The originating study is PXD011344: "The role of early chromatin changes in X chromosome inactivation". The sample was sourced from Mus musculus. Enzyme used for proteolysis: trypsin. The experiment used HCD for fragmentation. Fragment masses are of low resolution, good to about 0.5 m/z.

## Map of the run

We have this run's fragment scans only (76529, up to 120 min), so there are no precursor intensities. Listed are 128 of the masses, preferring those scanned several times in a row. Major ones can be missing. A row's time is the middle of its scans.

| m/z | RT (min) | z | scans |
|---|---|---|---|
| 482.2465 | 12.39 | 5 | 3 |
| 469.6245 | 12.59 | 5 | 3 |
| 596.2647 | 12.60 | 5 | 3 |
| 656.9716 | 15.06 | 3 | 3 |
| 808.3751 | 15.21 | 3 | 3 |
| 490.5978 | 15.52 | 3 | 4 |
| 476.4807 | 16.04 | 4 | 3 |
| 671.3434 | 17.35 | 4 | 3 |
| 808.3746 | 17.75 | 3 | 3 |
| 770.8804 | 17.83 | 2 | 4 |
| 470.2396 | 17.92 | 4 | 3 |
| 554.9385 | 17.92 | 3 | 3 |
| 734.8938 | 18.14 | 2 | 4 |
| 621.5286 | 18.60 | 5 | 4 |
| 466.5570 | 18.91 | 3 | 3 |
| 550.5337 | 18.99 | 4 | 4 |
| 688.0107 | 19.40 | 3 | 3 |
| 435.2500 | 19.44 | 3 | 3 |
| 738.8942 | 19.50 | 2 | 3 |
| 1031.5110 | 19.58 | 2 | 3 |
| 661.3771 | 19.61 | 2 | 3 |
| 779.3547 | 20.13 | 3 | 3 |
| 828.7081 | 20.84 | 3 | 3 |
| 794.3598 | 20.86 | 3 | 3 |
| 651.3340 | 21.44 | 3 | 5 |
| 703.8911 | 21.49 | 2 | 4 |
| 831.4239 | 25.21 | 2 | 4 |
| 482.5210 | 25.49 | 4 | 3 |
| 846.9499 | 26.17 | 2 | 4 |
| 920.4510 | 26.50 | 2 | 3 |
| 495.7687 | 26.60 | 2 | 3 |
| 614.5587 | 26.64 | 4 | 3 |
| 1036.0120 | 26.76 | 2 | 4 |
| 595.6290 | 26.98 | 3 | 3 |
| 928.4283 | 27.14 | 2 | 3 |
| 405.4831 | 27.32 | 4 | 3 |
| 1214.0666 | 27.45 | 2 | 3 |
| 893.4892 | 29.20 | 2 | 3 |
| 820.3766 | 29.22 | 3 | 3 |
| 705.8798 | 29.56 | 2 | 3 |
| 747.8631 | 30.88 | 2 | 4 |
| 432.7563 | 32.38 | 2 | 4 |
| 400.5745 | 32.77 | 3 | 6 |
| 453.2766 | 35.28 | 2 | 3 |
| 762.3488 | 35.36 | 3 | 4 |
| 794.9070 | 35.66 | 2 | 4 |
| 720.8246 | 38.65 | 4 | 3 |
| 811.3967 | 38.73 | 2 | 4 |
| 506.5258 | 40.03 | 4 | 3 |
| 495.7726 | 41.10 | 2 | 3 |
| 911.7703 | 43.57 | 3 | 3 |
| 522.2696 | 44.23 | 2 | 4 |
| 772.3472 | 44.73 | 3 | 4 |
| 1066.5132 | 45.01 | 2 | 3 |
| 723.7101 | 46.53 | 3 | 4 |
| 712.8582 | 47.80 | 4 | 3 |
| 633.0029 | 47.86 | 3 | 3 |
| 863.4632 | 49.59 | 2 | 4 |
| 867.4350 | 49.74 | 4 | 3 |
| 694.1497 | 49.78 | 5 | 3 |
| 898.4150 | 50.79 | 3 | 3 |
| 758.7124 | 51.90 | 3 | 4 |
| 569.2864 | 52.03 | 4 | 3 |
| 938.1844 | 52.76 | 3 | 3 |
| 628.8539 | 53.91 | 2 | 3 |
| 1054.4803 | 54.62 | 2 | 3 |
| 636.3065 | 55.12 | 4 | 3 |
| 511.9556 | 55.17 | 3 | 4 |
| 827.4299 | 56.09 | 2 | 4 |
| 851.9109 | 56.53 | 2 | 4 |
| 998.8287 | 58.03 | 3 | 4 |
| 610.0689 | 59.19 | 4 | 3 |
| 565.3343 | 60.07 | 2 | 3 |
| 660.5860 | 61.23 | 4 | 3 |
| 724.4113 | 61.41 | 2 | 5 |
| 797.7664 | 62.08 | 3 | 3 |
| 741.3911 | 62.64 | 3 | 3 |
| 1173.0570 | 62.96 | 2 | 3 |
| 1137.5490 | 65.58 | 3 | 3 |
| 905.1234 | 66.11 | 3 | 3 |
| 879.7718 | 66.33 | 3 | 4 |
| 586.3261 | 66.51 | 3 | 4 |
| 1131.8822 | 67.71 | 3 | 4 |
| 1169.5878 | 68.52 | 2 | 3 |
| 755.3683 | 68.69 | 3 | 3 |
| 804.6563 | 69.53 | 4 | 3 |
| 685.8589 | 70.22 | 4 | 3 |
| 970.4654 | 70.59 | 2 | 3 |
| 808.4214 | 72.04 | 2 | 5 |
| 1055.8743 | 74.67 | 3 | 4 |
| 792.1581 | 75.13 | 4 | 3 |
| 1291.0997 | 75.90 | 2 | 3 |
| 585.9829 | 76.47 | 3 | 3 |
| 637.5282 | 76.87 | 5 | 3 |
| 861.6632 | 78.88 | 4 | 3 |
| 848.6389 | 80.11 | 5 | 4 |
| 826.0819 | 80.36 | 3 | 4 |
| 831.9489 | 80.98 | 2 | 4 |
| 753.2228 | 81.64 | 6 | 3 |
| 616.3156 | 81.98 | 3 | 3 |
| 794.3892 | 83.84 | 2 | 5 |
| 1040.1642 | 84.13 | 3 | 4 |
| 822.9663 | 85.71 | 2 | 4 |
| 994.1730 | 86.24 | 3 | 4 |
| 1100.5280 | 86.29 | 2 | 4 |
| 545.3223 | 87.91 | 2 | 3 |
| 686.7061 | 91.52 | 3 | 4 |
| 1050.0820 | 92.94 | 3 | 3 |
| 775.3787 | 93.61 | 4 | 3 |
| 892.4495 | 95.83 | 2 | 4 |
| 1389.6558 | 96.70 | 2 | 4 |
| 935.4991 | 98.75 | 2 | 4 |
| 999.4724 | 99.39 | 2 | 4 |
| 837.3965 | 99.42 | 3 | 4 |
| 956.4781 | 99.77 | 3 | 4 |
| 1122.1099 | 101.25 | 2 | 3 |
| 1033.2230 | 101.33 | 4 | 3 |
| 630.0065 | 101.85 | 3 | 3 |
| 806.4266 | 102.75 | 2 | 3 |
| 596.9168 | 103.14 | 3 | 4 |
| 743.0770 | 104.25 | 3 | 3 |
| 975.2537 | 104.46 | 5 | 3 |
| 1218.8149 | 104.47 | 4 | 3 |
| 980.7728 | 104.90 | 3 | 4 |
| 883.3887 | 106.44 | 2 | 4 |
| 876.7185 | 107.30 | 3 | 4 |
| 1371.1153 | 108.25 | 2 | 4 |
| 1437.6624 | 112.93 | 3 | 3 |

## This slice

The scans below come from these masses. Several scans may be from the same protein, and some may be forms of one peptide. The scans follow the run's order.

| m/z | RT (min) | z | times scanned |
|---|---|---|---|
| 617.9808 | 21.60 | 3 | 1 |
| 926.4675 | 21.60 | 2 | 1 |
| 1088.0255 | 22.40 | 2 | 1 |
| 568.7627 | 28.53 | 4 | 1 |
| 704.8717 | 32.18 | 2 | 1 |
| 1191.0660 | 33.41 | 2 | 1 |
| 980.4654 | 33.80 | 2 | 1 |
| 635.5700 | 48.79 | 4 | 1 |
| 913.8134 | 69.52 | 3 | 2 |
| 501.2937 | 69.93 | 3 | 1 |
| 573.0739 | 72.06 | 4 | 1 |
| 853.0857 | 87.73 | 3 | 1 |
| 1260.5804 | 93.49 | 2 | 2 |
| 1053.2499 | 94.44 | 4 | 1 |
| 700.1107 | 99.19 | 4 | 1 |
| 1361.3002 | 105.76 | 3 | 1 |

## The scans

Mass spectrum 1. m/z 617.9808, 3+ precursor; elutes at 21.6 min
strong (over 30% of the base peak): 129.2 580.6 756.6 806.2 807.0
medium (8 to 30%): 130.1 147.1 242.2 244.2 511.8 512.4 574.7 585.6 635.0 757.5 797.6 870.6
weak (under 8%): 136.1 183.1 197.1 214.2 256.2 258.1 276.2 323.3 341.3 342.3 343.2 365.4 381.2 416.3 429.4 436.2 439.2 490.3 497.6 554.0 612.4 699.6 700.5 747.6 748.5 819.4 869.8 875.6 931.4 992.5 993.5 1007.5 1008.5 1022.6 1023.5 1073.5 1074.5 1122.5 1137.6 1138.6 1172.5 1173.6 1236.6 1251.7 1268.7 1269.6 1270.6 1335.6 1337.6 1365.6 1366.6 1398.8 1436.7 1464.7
ID: LKVNEMDGERLQYEK [99%]
Fragment assignments: y1+ = 147.1, y2+ = 276.2, y3+ = 439.2, y8+ = 1022.6, y8++ = 511.8, y9+ = 1137.6, y10++ = 635.0, y11++ = 699.6, y12++ = 756.6, y13++ = 806.2, y14+++ = 580.6, b2+ = 242.2, b3+ = 341.3, b10+ = 1172.5, b11+++ = 429.4, y1-H2O+ = 129.2, y2-H2O+ = 258.1, y6-NH3+ = 819.4, y12-H2O++ = 747.6, b3-H2O+ = 323.3, a2+ = 214.2, y14-H2O+++ or y14-NH3+++ = 574.7, imm Y = 136.1, y8+ 13C = 1023.5, y9+ 13C = 1138.6, b10+ 13C = 1173.6

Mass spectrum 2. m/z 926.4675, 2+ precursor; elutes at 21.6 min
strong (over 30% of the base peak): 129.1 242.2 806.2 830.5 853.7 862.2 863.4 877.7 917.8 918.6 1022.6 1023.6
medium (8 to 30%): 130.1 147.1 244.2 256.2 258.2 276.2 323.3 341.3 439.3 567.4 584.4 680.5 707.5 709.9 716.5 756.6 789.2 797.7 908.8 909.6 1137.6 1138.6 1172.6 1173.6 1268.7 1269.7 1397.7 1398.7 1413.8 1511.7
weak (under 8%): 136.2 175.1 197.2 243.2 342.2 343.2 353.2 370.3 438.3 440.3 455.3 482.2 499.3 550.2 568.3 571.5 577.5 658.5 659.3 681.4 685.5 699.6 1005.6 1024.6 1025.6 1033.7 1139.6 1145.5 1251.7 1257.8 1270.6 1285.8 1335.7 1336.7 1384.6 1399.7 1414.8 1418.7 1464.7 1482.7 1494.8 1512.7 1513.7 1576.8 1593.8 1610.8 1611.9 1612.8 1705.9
The same neutral mass as scan 1, in a different charge state and at about the same time. Shared peaks include that scan's b10+, y1+, y2+, y3+, y8+, y9+, y12++ and y13++.
ID: LKVNEMDGERLQYEK [98%]
Fragment assignments: y1+ = 147.1, y2+ = 276.2, y3+ = 439.3, y5+ = 680.5, y8+ = 1022.6, y9+ = 1137.6, y10+ = 1268.7, y11+ = 1397.7, y12+ = 1511.7, y12++ = 756.6, y13+ = 1610.8, y13++ = 806.2, b2+ = 242.2, b3+ = 341.3, b4+ = 455.3, b5+ = 584.4, b7+ = 830.5, b10+ = 1172.6, b11+ = 1285.8, b12+ = 1413.8, b12++ = 707.5, b13+ = 1576.8, b13++ = 789.2, b14+ = 1705.9, b14++ = 853.7, y1-H2O+ = 129.1, y2-H2O+ = 258.2, y4-NH3+ = 550.2, y8-NH3+ = 1005.6, y10-NH3+ = 1251.7, y12-NH3+ = 1494.8, y13-NH3+ = 1593.8, b3-H2O+ = 323.3, b4-NH3+ = 438.3, a11+ = 1257.8, y4+ or b5-NH3+ = 567.4, parent-H2O++ = 917.8, imm Y = 136.2, y3+ 13C = 440.3, y5+ 13C = 681.4, y8+ 13C = 1023.6, y9+ 13C = 1138.6, b10+ 13C = 1173.6, y10+ 13C = 1269.7, b12+ 13C = 1414.8, y12+ 13C = 1512.7, y13+ 13C = 1611.9

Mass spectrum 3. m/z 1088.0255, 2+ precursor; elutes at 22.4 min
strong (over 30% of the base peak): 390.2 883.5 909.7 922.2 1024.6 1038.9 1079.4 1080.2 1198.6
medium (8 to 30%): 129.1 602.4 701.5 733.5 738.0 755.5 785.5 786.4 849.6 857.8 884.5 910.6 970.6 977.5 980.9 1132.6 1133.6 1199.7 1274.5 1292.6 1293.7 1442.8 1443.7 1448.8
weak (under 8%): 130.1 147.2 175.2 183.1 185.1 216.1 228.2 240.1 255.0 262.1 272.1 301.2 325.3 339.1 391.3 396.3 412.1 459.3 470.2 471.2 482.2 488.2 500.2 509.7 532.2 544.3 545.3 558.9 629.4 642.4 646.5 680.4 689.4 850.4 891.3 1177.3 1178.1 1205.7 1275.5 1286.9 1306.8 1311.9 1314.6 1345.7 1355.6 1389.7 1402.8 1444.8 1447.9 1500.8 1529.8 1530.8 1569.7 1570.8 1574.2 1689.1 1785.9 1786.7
ID: SKGSQGTSPFPMSPPSPDSRK [99%]
Fragment assignments: y1+ = 147.2, y3+ = 390.2, y5+ = 602.4, y6+ = 689.4, y7+ = 786.4, y8+ = 883.5, y9+ = 970.6, y11+ = 1198.6, y12+ = 1345.7, y13+ = 1442.8, y14+ = 1529.8, y19++ = 980.9, b2+ = 216.1, b6+ = 545.3, b7+ = 646.5, b8+ = 733.5, b10+ = 977.5, b12+ = 1205.7, b13+ = 1292.6, b14+ = 1389.7, b18+ = 1785.9, y1-H2O+ = 129.1, b5-H2O+ = 470.2, b5-NH3+ = 471.2, b7-NH3+ = 629.4, b13-H2O+ = 1274.5, parent-H2O++ = 1079.4, y3+ 13C = 391.3, y8+ 13C = 884.5, y11+ 13C = 1199.7, b13+ 13C = 1293.7, y13+ 13C = 1443.7, b18+ 13C = 1786.7

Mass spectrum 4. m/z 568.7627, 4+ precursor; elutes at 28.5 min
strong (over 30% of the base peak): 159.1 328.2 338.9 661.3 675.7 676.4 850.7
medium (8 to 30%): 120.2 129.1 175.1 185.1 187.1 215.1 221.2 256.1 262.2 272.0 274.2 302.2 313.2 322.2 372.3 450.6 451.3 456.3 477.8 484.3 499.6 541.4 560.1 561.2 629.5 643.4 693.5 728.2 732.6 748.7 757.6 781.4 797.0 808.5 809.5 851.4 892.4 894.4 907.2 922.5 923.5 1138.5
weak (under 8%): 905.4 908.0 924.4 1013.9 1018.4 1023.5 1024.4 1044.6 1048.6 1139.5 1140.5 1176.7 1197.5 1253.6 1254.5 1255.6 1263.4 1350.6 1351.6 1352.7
ID: RSQSTTFNPDDMSEPEFKR [99%]
Fragment assignments: y1+ = 175.1, y5+ = 676.4, y5++ = 338.9, y7+ = 892.4, y8+ = 1023.5, y9+ = 1138.5, y10+ = 1253.6, y11+ = 1350.6, y11++ = 675.7, y11+++ = 451.3, b3+ = 372.3, b6+ = 661.3, b7+ = 808.5, b8+ = 922.5, b6-H2O+ = 643.4, b8-NH3+ = 905.4, a1+ = 129.1, imm F = 120.2, b7+ 13C = 809.5, y8+ 13C = 1024.4, y9+ 13C = 1139.5, y10+ 13C = 1254.5

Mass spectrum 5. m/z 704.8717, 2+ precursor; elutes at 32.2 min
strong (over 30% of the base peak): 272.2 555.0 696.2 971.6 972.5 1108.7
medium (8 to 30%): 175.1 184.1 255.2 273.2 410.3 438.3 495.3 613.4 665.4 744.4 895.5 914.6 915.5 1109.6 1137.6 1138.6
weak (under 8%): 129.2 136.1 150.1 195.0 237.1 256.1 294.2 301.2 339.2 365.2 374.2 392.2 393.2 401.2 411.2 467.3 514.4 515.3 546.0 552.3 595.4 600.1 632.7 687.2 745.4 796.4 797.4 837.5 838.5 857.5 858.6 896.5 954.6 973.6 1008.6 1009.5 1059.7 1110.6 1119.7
ID: GSGVHGGLMVLEPR [99%]
Fragment assignments: y1+ = 175.1, y2+ = 272.2, y3+ = 401.2, y4+ = 514.4, y5+ = 613.4, y6+ = 744.4, y7+ = 857.5, y8+ = 914.6, y9+ = 971.6, y10+ = 1108.7, y10++ = 555.0, b4+ = 301.2, b5+ = 438.3, b6+ = 495.3, b7+ = 552.3, b8+ = 665.4, b9+ = 796.4, b10+ = 895.5, b11+ = 1008.6, b12+ = 1137.6, y2-NH3+ = 255.2, y9-NH3+ = 954.6, b3-H2O+ = 184.1, b12-H2O+ = 1119.7, a5+ = 410.3, a6+ = 467.3, parent-H2O++ = 696.2, y4+ 13C = 515.3, y6+ 13C = 745.4, b9+ 13C = 797.4, y7+ 13C = 858.6, y8+ 13C = 915.5, y9+ 13C = 972.5, b11+ 13C = 1009.5, y10+ 13C = 1109.6, b12+ 13C = 1138.6

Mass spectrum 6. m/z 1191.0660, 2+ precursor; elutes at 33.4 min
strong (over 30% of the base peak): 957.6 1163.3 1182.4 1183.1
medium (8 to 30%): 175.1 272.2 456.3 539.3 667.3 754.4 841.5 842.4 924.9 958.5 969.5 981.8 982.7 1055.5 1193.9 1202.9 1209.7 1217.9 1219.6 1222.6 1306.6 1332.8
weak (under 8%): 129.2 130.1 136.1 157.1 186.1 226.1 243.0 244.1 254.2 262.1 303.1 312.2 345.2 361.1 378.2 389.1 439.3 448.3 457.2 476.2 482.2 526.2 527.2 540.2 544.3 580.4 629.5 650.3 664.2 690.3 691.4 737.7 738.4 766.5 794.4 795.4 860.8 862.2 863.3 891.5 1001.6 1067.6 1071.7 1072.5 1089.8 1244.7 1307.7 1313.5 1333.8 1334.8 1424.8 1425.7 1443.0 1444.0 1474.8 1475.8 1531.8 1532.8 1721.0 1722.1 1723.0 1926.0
ID: RPSDENSITPSEVQQWTNHR [90%]
Fragment assignments: y1+ = 175.1, y2+ = 312.2, y4+ = 527.2, y6+ = 841.5, y7+ = 969.5, y11++ = 691.4, y16+ = 1926.0, b2+ = 254.2, b4+ = 456.3, b12+ = 1313.5, y1-H2O+ = 157.1, y18-H2O++ = 1055.5, b4-NH3+ = 439.3, b9-H2O+ = 982.7, a1+ = 129.2, a2+ = 226.1, parent-H2O++ = 1182.4, y6+ 13C = 842.4

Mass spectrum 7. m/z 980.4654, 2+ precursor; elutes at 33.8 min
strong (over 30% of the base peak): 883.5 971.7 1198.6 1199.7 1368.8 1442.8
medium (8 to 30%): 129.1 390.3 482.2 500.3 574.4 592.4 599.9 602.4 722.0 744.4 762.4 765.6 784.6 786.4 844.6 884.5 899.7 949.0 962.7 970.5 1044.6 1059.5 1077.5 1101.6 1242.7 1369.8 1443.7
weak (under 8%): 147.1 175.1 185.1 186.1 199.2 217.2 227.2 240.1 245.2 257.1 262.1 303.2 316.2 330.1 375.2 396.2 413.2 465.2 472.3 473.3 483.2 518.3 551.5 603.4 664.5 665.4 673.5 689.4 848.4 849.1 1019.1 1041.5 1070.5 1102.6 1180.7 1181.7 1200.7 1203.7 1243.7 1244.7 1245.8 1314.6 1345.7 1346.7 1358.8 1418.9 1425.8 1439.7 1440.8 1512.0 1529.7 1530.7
Compared with scan 3, the neutral mass is about 215.12 Da lighter. Shared peaks include scan 3's y6+, y7+, y8+, y9+, y11+, y12+, y13+ and y14+. Moved by the same mass: that scan's b6+ to 330.1 (b4+ here), b8+ to 518.3 (b6+ here), b10+ to 762.4 (b8+ here), b13+ to 1077.5 (b11+ here).
ID: GSQGTSPFPMSPPSPDSRK [99%]
Fragment assignments: y1+ = 147.1, y2+ = 303.2, y3+ = 390.3, y5+ = 602.4, y6+ = 689.4, y7+ = 786.4, y8+ = 883.5, y9+ = 970.5, y10+ = 1101.6, y10++ = 551.5, y11+ = 1198.6, y11++ = 599.9, y12+ = 1345.7, y12++ = 673.5, y13+ = 1442.8, y13++ = 722.0, y14+ = 1529.7, y14++ = 765.6, y16++ = 844.6, b4+ = 330.1, b6+ = 518.3, b8+ = 762.4, b11+ = 1077.5, b14+ = 1358.8, y1-H2O+ = 129.1, y11-H2O+ = 1180.7, y11-NH3+ = 1181.7, y13-NH3+ = 1425.8, y17-H2O++ = 899.7, b5-H2O+ = 413.2, b6-H2O+ = 500.3, b8-H2O+ = 744.4, b11-H2O+ = 1059.5, a3+ = 245.2, parent-H2O++ = 971.7, y5+ 13C = 603.4, y8+ 13C = 884.5, y10+ 13C = 1102.6, y11+ 13C = 1199.7, y12+ 13C = 1346.7, y13+ 13C = 1443.7, y14+ 13C = 1530.7

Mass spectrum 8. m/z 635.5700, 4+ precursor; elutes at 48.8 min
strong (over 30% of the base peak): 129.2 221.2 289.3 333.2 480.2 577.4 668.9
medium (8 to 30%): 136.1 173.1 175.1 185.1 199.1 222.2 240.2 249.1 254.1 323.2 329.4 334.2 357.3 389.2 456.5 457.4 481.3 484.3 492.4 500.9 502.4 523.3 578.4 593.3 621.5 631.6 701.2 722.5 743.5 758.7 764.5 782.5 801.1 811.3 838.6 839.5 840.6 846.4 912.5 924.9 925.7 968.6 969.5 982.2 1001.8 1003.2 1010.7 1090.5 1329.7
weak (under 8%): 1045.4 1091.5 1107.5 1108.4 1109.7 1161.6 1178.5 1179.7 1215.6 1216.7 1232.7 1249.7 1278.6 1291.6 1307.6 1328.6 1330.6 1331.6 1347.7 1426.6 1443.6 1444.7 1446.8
ID: TFGTLPPKVPGHEASVDDNPFGTR [99%]
Fragment assignments: y1+ = 175.1, y3+ = 333.2, y4+ = 480.2, y5+ = 577.4, y5++ = 289.3, y10+ = 1107.5, y11+ = 1178.5, y12+ = 1307.6, y13+ = 1444.7, y19++ = 1010.7, y22+++ = 764.5, b2+ = 249.1, b12+ = 1232.7, b18++ = 924.9, b19++ = 982.2, y10-NH3+ = 1090.5, y11-NH3+ = 1161.6, y13-H2O+ = 1426.6, b4-H2O+ = 389.2, b16-H2O++ = 801.1, a2+ = 221.2, y4+ 13C = 481.3, y5+ 13C = 578.4, y10-NH3+ 13C = 1091.5, y10+ 13C = 1108.4, y11+ 13C = 1179.7

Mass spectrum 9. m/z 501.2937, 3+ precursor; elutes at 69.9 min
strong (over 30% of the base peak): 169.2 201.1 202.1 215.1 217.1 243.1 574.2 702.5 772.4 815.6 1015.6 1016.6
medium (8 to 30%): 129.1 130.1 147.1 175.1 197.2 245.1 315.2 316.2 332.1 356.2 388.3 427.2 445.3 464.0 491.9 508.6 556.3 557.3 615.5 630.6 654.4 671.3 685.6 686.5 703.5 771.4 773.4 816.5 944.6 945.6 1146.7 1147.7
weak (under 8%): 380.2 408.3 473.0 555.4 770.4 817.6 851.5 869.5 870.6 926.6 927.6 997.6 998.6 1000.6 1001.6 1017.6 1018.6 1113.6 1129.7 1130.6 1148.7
ID: LELMAEISNLKLK [99%]
Fragment assignments: y1+ = 147.1, y3+ = 388.3, y5+ = 615.5, y6+ = 702.5, y7+ = 815.6, y7++ = 408.3, y8+ = 944.6, y8++ = 473.0, y9+ = 1015.6, y9++ = 508.6, y10+ = 1146.7, y10++ = 574.2, y11++ = 630.6, b2+ = 243.1, b3+ = 356.2, y1-H2O+ = 129.1, y8-H2O+ = 926.6, y9-H2O+ = 997.6, y10-NH3+ = 1129.7, b8-H2O+ = 869.5, a2+ = 215.1, y8-H2O++ or y12+++ = 464.0, y6+ 13C = 703.5, y7+ 13C = 816.5, y8-H2O+ 13C = 927.6, y8+ 13C = 945.6, y9+ 13C = 1016.6, y10-NH3+ 13C = 1130.6, y10+ 13C = 1147.7

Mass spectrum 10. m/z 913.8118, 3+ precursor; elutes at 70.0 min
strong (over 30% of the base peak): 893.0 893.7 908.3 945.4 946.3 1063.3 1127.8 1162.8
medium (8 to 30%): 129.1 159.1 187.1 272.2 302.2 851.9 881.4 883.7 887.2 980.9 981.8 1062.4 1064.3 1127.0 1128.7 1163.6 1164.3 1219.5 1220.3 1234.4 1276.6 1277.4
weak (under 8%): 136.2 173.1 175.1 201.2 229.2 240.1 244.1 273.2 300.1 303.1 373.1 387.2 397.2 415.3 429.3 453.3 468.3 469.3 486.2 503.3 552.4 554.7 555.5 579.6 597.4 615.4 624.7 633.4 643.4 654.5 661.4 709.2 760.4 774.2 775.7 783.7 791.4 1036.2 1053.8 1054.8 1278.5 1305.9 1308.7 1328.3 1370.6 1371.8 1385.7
ID: SVDLAEYAPN[Deamidated]LRGSGVHGGLMVLEPR via the M+1 peak [60%]; else SVDLAEYAPNLRGSGVHGGLMVLEPR via the M+2 peak [25%]
Fragment assignments, assuming the first: y1+ = 175.1, y2+ = 272.2, y3++ = 201.2, y7++ = 429.3, y18++ = 945.4, y19++ = 980.9, y20++ = 1062.4, y21++ = 1127.0, y22++ = 1162.8, y23++ = 1219.5, y24++ = 1276.6, y24+++ = 851.9, b2+ = 187.1, b3+ = 302.2, b4+ = 415.3, b5+ = 486.2, b6+ = 615.4, b24++ = 1234.4, b4-H2O+ = 397.2, b5-H2O+ = 468.3, b6-H2O+ = 597.4, b7-H2O+ = 760.4, a2+ = 159.1, imm Y = 136.2

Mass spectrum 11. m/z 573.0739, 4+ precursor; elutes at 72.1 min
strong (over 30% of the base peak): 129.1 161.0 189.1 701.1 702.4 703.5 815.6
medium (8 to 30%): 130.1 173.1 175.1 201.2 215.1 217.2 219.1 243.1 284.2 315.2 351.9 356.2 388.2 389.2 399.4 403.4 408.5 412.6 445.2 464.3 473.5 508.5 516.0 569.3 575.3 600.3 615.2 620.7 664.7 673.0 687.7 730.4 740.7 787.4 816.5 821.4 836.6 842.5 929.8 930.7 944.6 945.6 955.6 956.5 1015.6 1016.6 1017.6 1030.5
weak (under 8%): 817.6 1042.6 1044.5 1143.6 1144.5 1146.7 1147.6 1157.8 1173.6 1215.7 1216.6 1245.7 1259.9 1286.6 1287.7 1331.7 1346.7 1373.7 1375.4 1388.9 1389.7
Relative to scan 9, this peptide measures about 787.41 Da heavier. Shared peaks include scan 9's y3+, y6+, y7++, y8+, y9+, y9++ and y10+. Shifted by that mass: scan 9's b2+ to 1030.5 (b9+ here), b3+ to 1143.6 (b10+ here).
ID: TSLETQKLELMAEISNLKLK [99%]
Fragment assignments: y3+ = 388.2, y6+ = 702.4, y6++ = 351.9, y7++ = 408.5, y8+ = 944.6, y9+ = 1015.6, y9++ = 508.5, y10+ = 1146.7, y11+ = 1259.9, y12+ = 1388.9, y16+++ = 620.7, y18+++ = 701.1, b2+ = 189.1, b9+ = 1030.5, b9++ = 516.0, b10+ = 1143.6, y1-H2O+ = 129.1, b3-H2O+ = 284.2, a2+ = 161.0, y14++ or y7+ = 815.6, y6+ 13C = 703.5, y8+ 13C = 945.6, y9+ 13C = 1016.6, b10+ 13C = 1144.5, y10+ 13C = 1147.6, y12+ 13C = 1389.7

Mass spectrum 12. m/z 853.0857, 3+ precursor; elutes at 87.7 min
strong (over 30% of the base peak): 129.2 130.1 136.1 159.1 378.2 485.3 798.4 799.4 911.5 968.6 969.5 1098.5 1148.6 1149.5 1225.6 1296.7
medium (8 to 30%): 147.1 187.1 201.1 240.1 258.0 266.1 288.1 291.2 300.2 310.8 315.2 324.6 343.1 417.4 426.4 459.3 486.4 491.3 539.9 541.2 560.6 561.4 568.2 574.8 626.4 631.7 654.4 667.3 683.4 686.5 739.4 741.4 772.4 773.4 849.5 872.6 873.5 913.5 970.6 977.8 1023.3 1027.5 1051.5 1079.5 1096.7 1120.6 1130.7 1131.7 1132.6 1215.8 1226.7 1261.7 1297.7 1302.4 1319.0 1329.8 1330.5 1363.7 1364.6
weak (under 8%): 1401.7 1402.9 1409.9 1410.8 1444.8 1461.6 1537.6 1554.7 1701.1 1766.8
ID: WTKEQVCSWLAEQGLGSYLSSGK [99%]
Fragment assignments: y1+ = 147.1, y3+ = 291.2, y4+ = 378.2, y5+ = 491.3, y6+ = 654.4, y7+ = 741.4, y8+ = 798.4, y9+ = 911.5, y10+ = 968.6, y11+ = 1096.7, y12+ = 1225.6, y13+ = 1296.7, y14+ = 1409.9, b2+ = 288.1, b6+ = 772.4, b9+ = 1148.6, b9++ = 574.8, b10+ = 1261.7, b12+ = 1461.6, y1-H2O+ = 129.2, y2-NH3+ = 187.1, y11-NH3+ = 1079.5, y11-H2O++ = 539.9, b12-NH3+ = 1444.8, imm Y = 136.1, imm W = 159.1, y8+ 13C = 799.4, y10+ 13C = 969.5, y12+ 13C = 1226.7, y13+ 13C = 1297.7

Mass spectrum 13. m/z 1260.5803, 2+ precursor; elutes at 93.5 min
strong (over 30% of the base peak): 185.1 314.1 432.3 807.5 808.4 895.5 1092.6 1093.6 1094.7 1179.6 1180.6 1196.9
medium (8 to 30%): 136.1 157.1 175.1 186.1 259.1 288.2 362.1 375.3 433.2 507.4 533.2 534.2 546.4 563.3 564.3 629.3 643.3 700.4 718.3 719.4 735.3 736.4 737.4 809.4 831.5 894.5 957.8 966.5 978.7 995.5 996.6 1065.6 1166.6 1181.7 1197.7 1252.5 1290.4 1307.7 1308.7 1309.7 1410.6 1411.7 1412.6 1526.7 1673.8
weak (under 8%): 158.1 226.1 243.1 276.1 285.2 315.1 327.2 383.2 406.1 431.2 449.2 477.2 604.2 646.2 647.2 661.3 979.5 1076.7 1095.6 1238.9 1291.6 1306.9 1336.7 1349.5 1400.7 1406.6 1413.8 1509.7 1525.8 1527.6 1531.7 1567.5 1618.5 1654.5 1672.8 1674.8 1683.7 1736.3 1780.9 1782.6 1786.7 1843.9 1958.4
ID: ALEYSNGIFDCQSPTSPFMGSLR [99%]
Fragment assignments: y1+ = 175.1, y2+ = 288.2, y3+ = 375.3, y4+ = 432.3, y5+ = 563.3, y7+ = 807.5, y8+ = 894.5, y10+ = 1092.6, y11+ = 1179.6, y12+ = 1307.7, y13+ = 1410.6, y15+ = 1672.8, b2+ = 185.1, b3+ = 314.1, b4+ = 477.2, b5+ = 564.3, b7+ = 735.3, b6-NH3+ = 661.3, b7-NH3+ = 718.3, b8-NH3+ = 831.5, b10-NH3+ = 1093.6, b13-NH3+ = 1411.7, a4+ = 449.2, a13+ = 1400.7, a2+ or y1-H2O+ = 157.1, b5-H2O+ or y5-NH3+ = 546.4, b9+ or y9+ = 995.5, imm Y = 136.1, b7-NH3+ 13C = 719.4, y7+ 13C = 808.4, b10-NH3+ 13C = 1094.7, b13-NH3+ 13C = 1412.6

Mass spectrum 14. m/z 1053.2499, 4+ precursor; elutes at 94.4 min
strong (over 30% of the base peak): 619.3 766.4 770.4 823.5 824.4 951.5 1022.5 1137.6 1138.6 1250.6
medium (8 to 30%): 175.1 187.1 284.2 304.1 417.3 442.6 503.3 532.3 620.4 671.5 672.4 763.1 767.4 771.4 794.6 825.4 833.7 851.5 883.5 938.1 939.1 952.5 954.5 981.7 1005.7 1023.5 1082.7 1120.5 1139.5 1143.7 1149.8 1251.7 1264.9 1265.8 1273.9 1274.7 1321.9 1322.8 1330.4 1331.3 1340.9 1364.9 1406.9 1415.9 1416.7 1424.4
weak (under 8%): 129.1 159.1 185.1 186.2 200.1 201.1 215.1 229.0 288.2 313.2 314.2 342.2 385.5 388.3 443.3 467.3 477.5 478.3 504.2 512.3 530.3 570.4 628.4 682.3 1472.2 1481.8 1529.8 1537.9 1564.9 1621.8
ID: KMQDPAVLAQGQDSECEGLFHSSSISTLLDAQGFSDLER [99%]
Fragment assignments: y1+ = 175.1, y2+ = 304.1, y3+ = 417.3, y4+ = 532.3, y5+ = 619.3, y6+ = 766.4, y7+ = 823.5, y8+ = 951.5, y9+ = 1022.5, y10+ = 1137.6, y11+ = 1250.6, y29++ = 1564.9, b3+ = 388.3, b4+ = 503.3, b6+ = 671.5, b7+ = 770.4, b8+ = 883.5, b8++ = 442.6, b9+ = 954.5, b10+ = 1082.7, b11++ = 570.4, b16++ = 851.5, b24++ = 1273.9, b25++ = 1330.4, b27++ = 1424.4, y10-NH3+ = 1120.5, b26-H2O++ = 1364.9, b4+ 13C = 504.2, y5+ 13C = 620.4, y6+ 13C = 767.4, b7+ 13C = 771.4, y7+ 13C = 824.4, y8+ 13C = 952.5, y9+ 13C = 1023.5, y10+ 13C = 1138.6, y11+ 13C = 1251.7

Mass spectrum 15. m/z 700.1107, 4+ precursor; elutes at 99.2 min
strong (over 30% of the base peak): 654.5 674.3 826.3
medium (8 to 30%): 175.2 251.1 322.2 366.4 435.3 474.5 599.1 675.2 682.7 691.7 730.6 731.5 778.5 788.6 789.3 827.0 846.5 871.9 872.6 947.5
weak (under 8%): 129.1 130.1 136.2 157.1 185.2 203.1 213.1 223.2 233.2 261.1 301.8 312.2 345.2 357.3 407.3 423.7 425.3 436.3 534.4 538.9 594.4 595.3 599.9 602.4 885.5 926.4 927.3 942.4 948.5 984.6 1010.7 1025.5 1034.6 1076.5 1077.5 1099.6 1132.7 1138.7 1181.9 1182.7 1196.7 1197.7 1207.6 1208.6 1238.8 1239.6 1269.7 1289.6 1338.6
ID: ALHLVEDLRGLLEMMETDEKEGLR [99%]
Fragment assignments: y1+ = 175.2, y3+ = 345.2, y5+ = 602.4, y5++ = 301.8, y6++ = 366.4, y7+ = 846.5, y8+ = 947.5, y8++ = 474.5, y9+ = 1076.5, y9++ = 538.9, y10+ = 1207.6, y11+ = 1338.6, y17++ = 1010.7, y17+++ = 674.3, y19++ = 1132.7, y20+++ = 788.6, y21+++ = 826.3, y22+++ = 871.9, b2+ = 185.2, b3+ = 322.2, b4+ = 435.3, b5+ = 534.4, b7+ = 778.5, b13++ = 730.6, a4+ = 407.3, b4+ 13C = 436.3, y8+ 13C = 948.5, y9+ 13C = 1077.5, y10+ 13C = 1208.6

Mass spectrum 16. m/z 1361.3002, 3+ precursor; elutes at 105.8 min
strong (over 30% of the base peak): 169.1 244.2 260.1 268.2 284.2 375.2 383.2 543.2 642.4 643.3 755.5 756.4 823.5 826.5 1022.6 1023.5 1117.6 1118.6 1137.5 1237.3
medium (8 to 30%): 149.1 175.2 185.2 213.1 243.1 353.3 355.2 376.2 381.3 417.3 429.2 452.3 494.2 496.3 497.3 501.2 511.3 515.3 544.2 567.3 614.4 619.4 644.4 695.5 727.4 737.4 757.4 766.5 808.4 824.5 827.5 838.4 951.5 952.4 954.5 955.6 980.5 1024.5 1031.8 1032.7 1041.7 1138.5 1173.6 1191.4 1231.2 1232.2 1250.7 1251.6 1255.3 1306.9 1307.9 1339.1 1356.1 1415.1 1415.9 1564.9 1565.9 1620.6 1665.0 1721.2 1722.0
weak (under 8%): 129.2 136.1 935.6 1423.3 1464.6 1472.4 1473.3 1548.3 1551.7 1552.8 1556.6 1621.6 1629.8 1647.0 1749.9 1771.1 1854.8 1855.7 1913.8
Relative to scan 14, the neutral mass is about 128.09 Da lighter. The peaks in common include scan 14's y5+, y6+, y7+, y8+, y9+, y10+, y11+ and y29++. Shifted by that mass: that scan's b3+ to 260.1 (b2+ here), b4+ to 375.2 (b3+ here), b6+ to 543.2 (b5+ here), b7+ to 642.4 (b6+ here), b8+ to 755.5 (b7+ here).
ID: MQDPAVLAQGQDSECEGLFHSSSISTLLDAQGFSDLER [99%]
Fragment assignments: y1+ = 175.2, y3+ = 417.3, y5+ = 619.4, y6+ = 766.5, y7+ = 823.5, y8+ = 951.5, y9+ = 1022.6, y10+ = 1137.5, y11+ = 1250.7, y14+ = 1551.7, y15+ = 1665.0, y23++ = 1255.3, y24++ = 1306.9, y26++ = 1415.1, y27++ = 1472.4, y29++ = 1564.9, y32++ = 1721.2, b2+ = 260.1, b3+ = 375.2, b5+ = 543.2, b6+ = 642.4, b7+ = 755.5, b8+ = 826.5, b9+ = 954.5, b28++ = 1473.3, y15-H2O+ = 1647.0, b2-NH3+ = 243.1, b7-H2O+ = 737.4, b8-H2O+ = 808.4, b15-NH3+ = 1556.6, b18-H2O+ = 1854.8, b18-NH3+ = 1855.7, a6+ = 614.4, a7+ = 727.4, y4-NH3+ or a5+ = 515.3, b3+ 13C = 376.2, b5+ 13C = 544.2, b6+ 13C = 643.3, b7+ 13C = 756.4, y7+ 13C = 824.5, b8+ 13C = 827.5, y8+ 13C = 952.4, b9+ 13C = 955.6, y9+ 13C = 1023.5, y10+ 13C = 1138.5, y11+ 13C = 1251.6, y14+ 13C = 1552.8

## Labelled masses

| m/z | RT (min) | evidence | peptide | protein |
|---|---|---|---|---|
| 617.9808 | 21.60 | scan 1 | LKVNEMDGERLQYEK | Ppfibp1 |
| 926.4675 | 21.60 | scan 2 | LKVNEMDGERLQYEK | Ppfibp1 |
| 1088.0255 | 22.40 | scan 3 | SKGSQGTSPFPMSPPSPDSRK | Ppfibp1 |
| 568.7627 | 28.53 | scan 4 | RSQSTTFNPDDMSEPEFKR | Ppfibp1 |
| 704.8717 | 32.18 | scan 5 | GSGVHGGLMVLEPR | Ppfibp1 |
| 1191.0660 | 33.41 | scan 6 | RPSDENSITPSEVQQWTNHR | Ppfibp1 |
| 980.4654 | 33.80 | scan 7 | GSQGTSPFPMSPPSPDSRK | Ppfibp1 |
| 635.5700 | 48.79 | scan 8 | TFGTLPPKVPGHEASVDDNPFGTR | Ppfibp1 |
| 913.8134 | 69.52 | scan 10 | SVDLAEYAPN[Deamidated]LRGSGVHGGLMVLEPR via the M+1 peak (uncertain) | Ppfibp1 |
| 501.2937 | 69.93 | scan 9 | LELMAEISNLKLK | Ppfibp1 |
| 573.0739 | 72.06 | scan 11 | TSLETQKLELMAEISNLKLK | Ppfibp1 |
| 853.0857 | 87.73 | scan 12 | WTKEQVCSWLAEQGLGSYLSSGK | Ppfibp1 |
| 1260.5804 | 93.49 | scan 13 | ALEYSNGIFDCQSPTSPFMGSLR | Ppfibp1 |
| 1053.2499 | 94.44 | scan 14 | KMQDPAVLAQGQDSECEGLFHSSSISTLLDAQGFSDLER | Ppfibp1 |
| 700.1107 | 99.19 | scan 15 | ALHLVEDLRGLLEMMETDEKEGLR | Ppfibp1 |
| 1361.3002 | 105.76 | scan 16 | MQDPAVLAQGQDSECEGLFHSSSISTLLDAQGFSDLER | Ppfibp1 |

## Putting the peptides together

- Scans 1, 2, 3, 4, 5, 6, 7, 8, 9, 10, 11, 12, 13, 14, 15 and 16: 15 peptides of Liprin-beta-1 (Ppfibp1, Q8C8U0). These scans cover residues 25-71, 163-182, 212-226, 307-345, 456-479, 523-543, 557-575, 606-628, 751-770 and 777-802 of its 969 residues.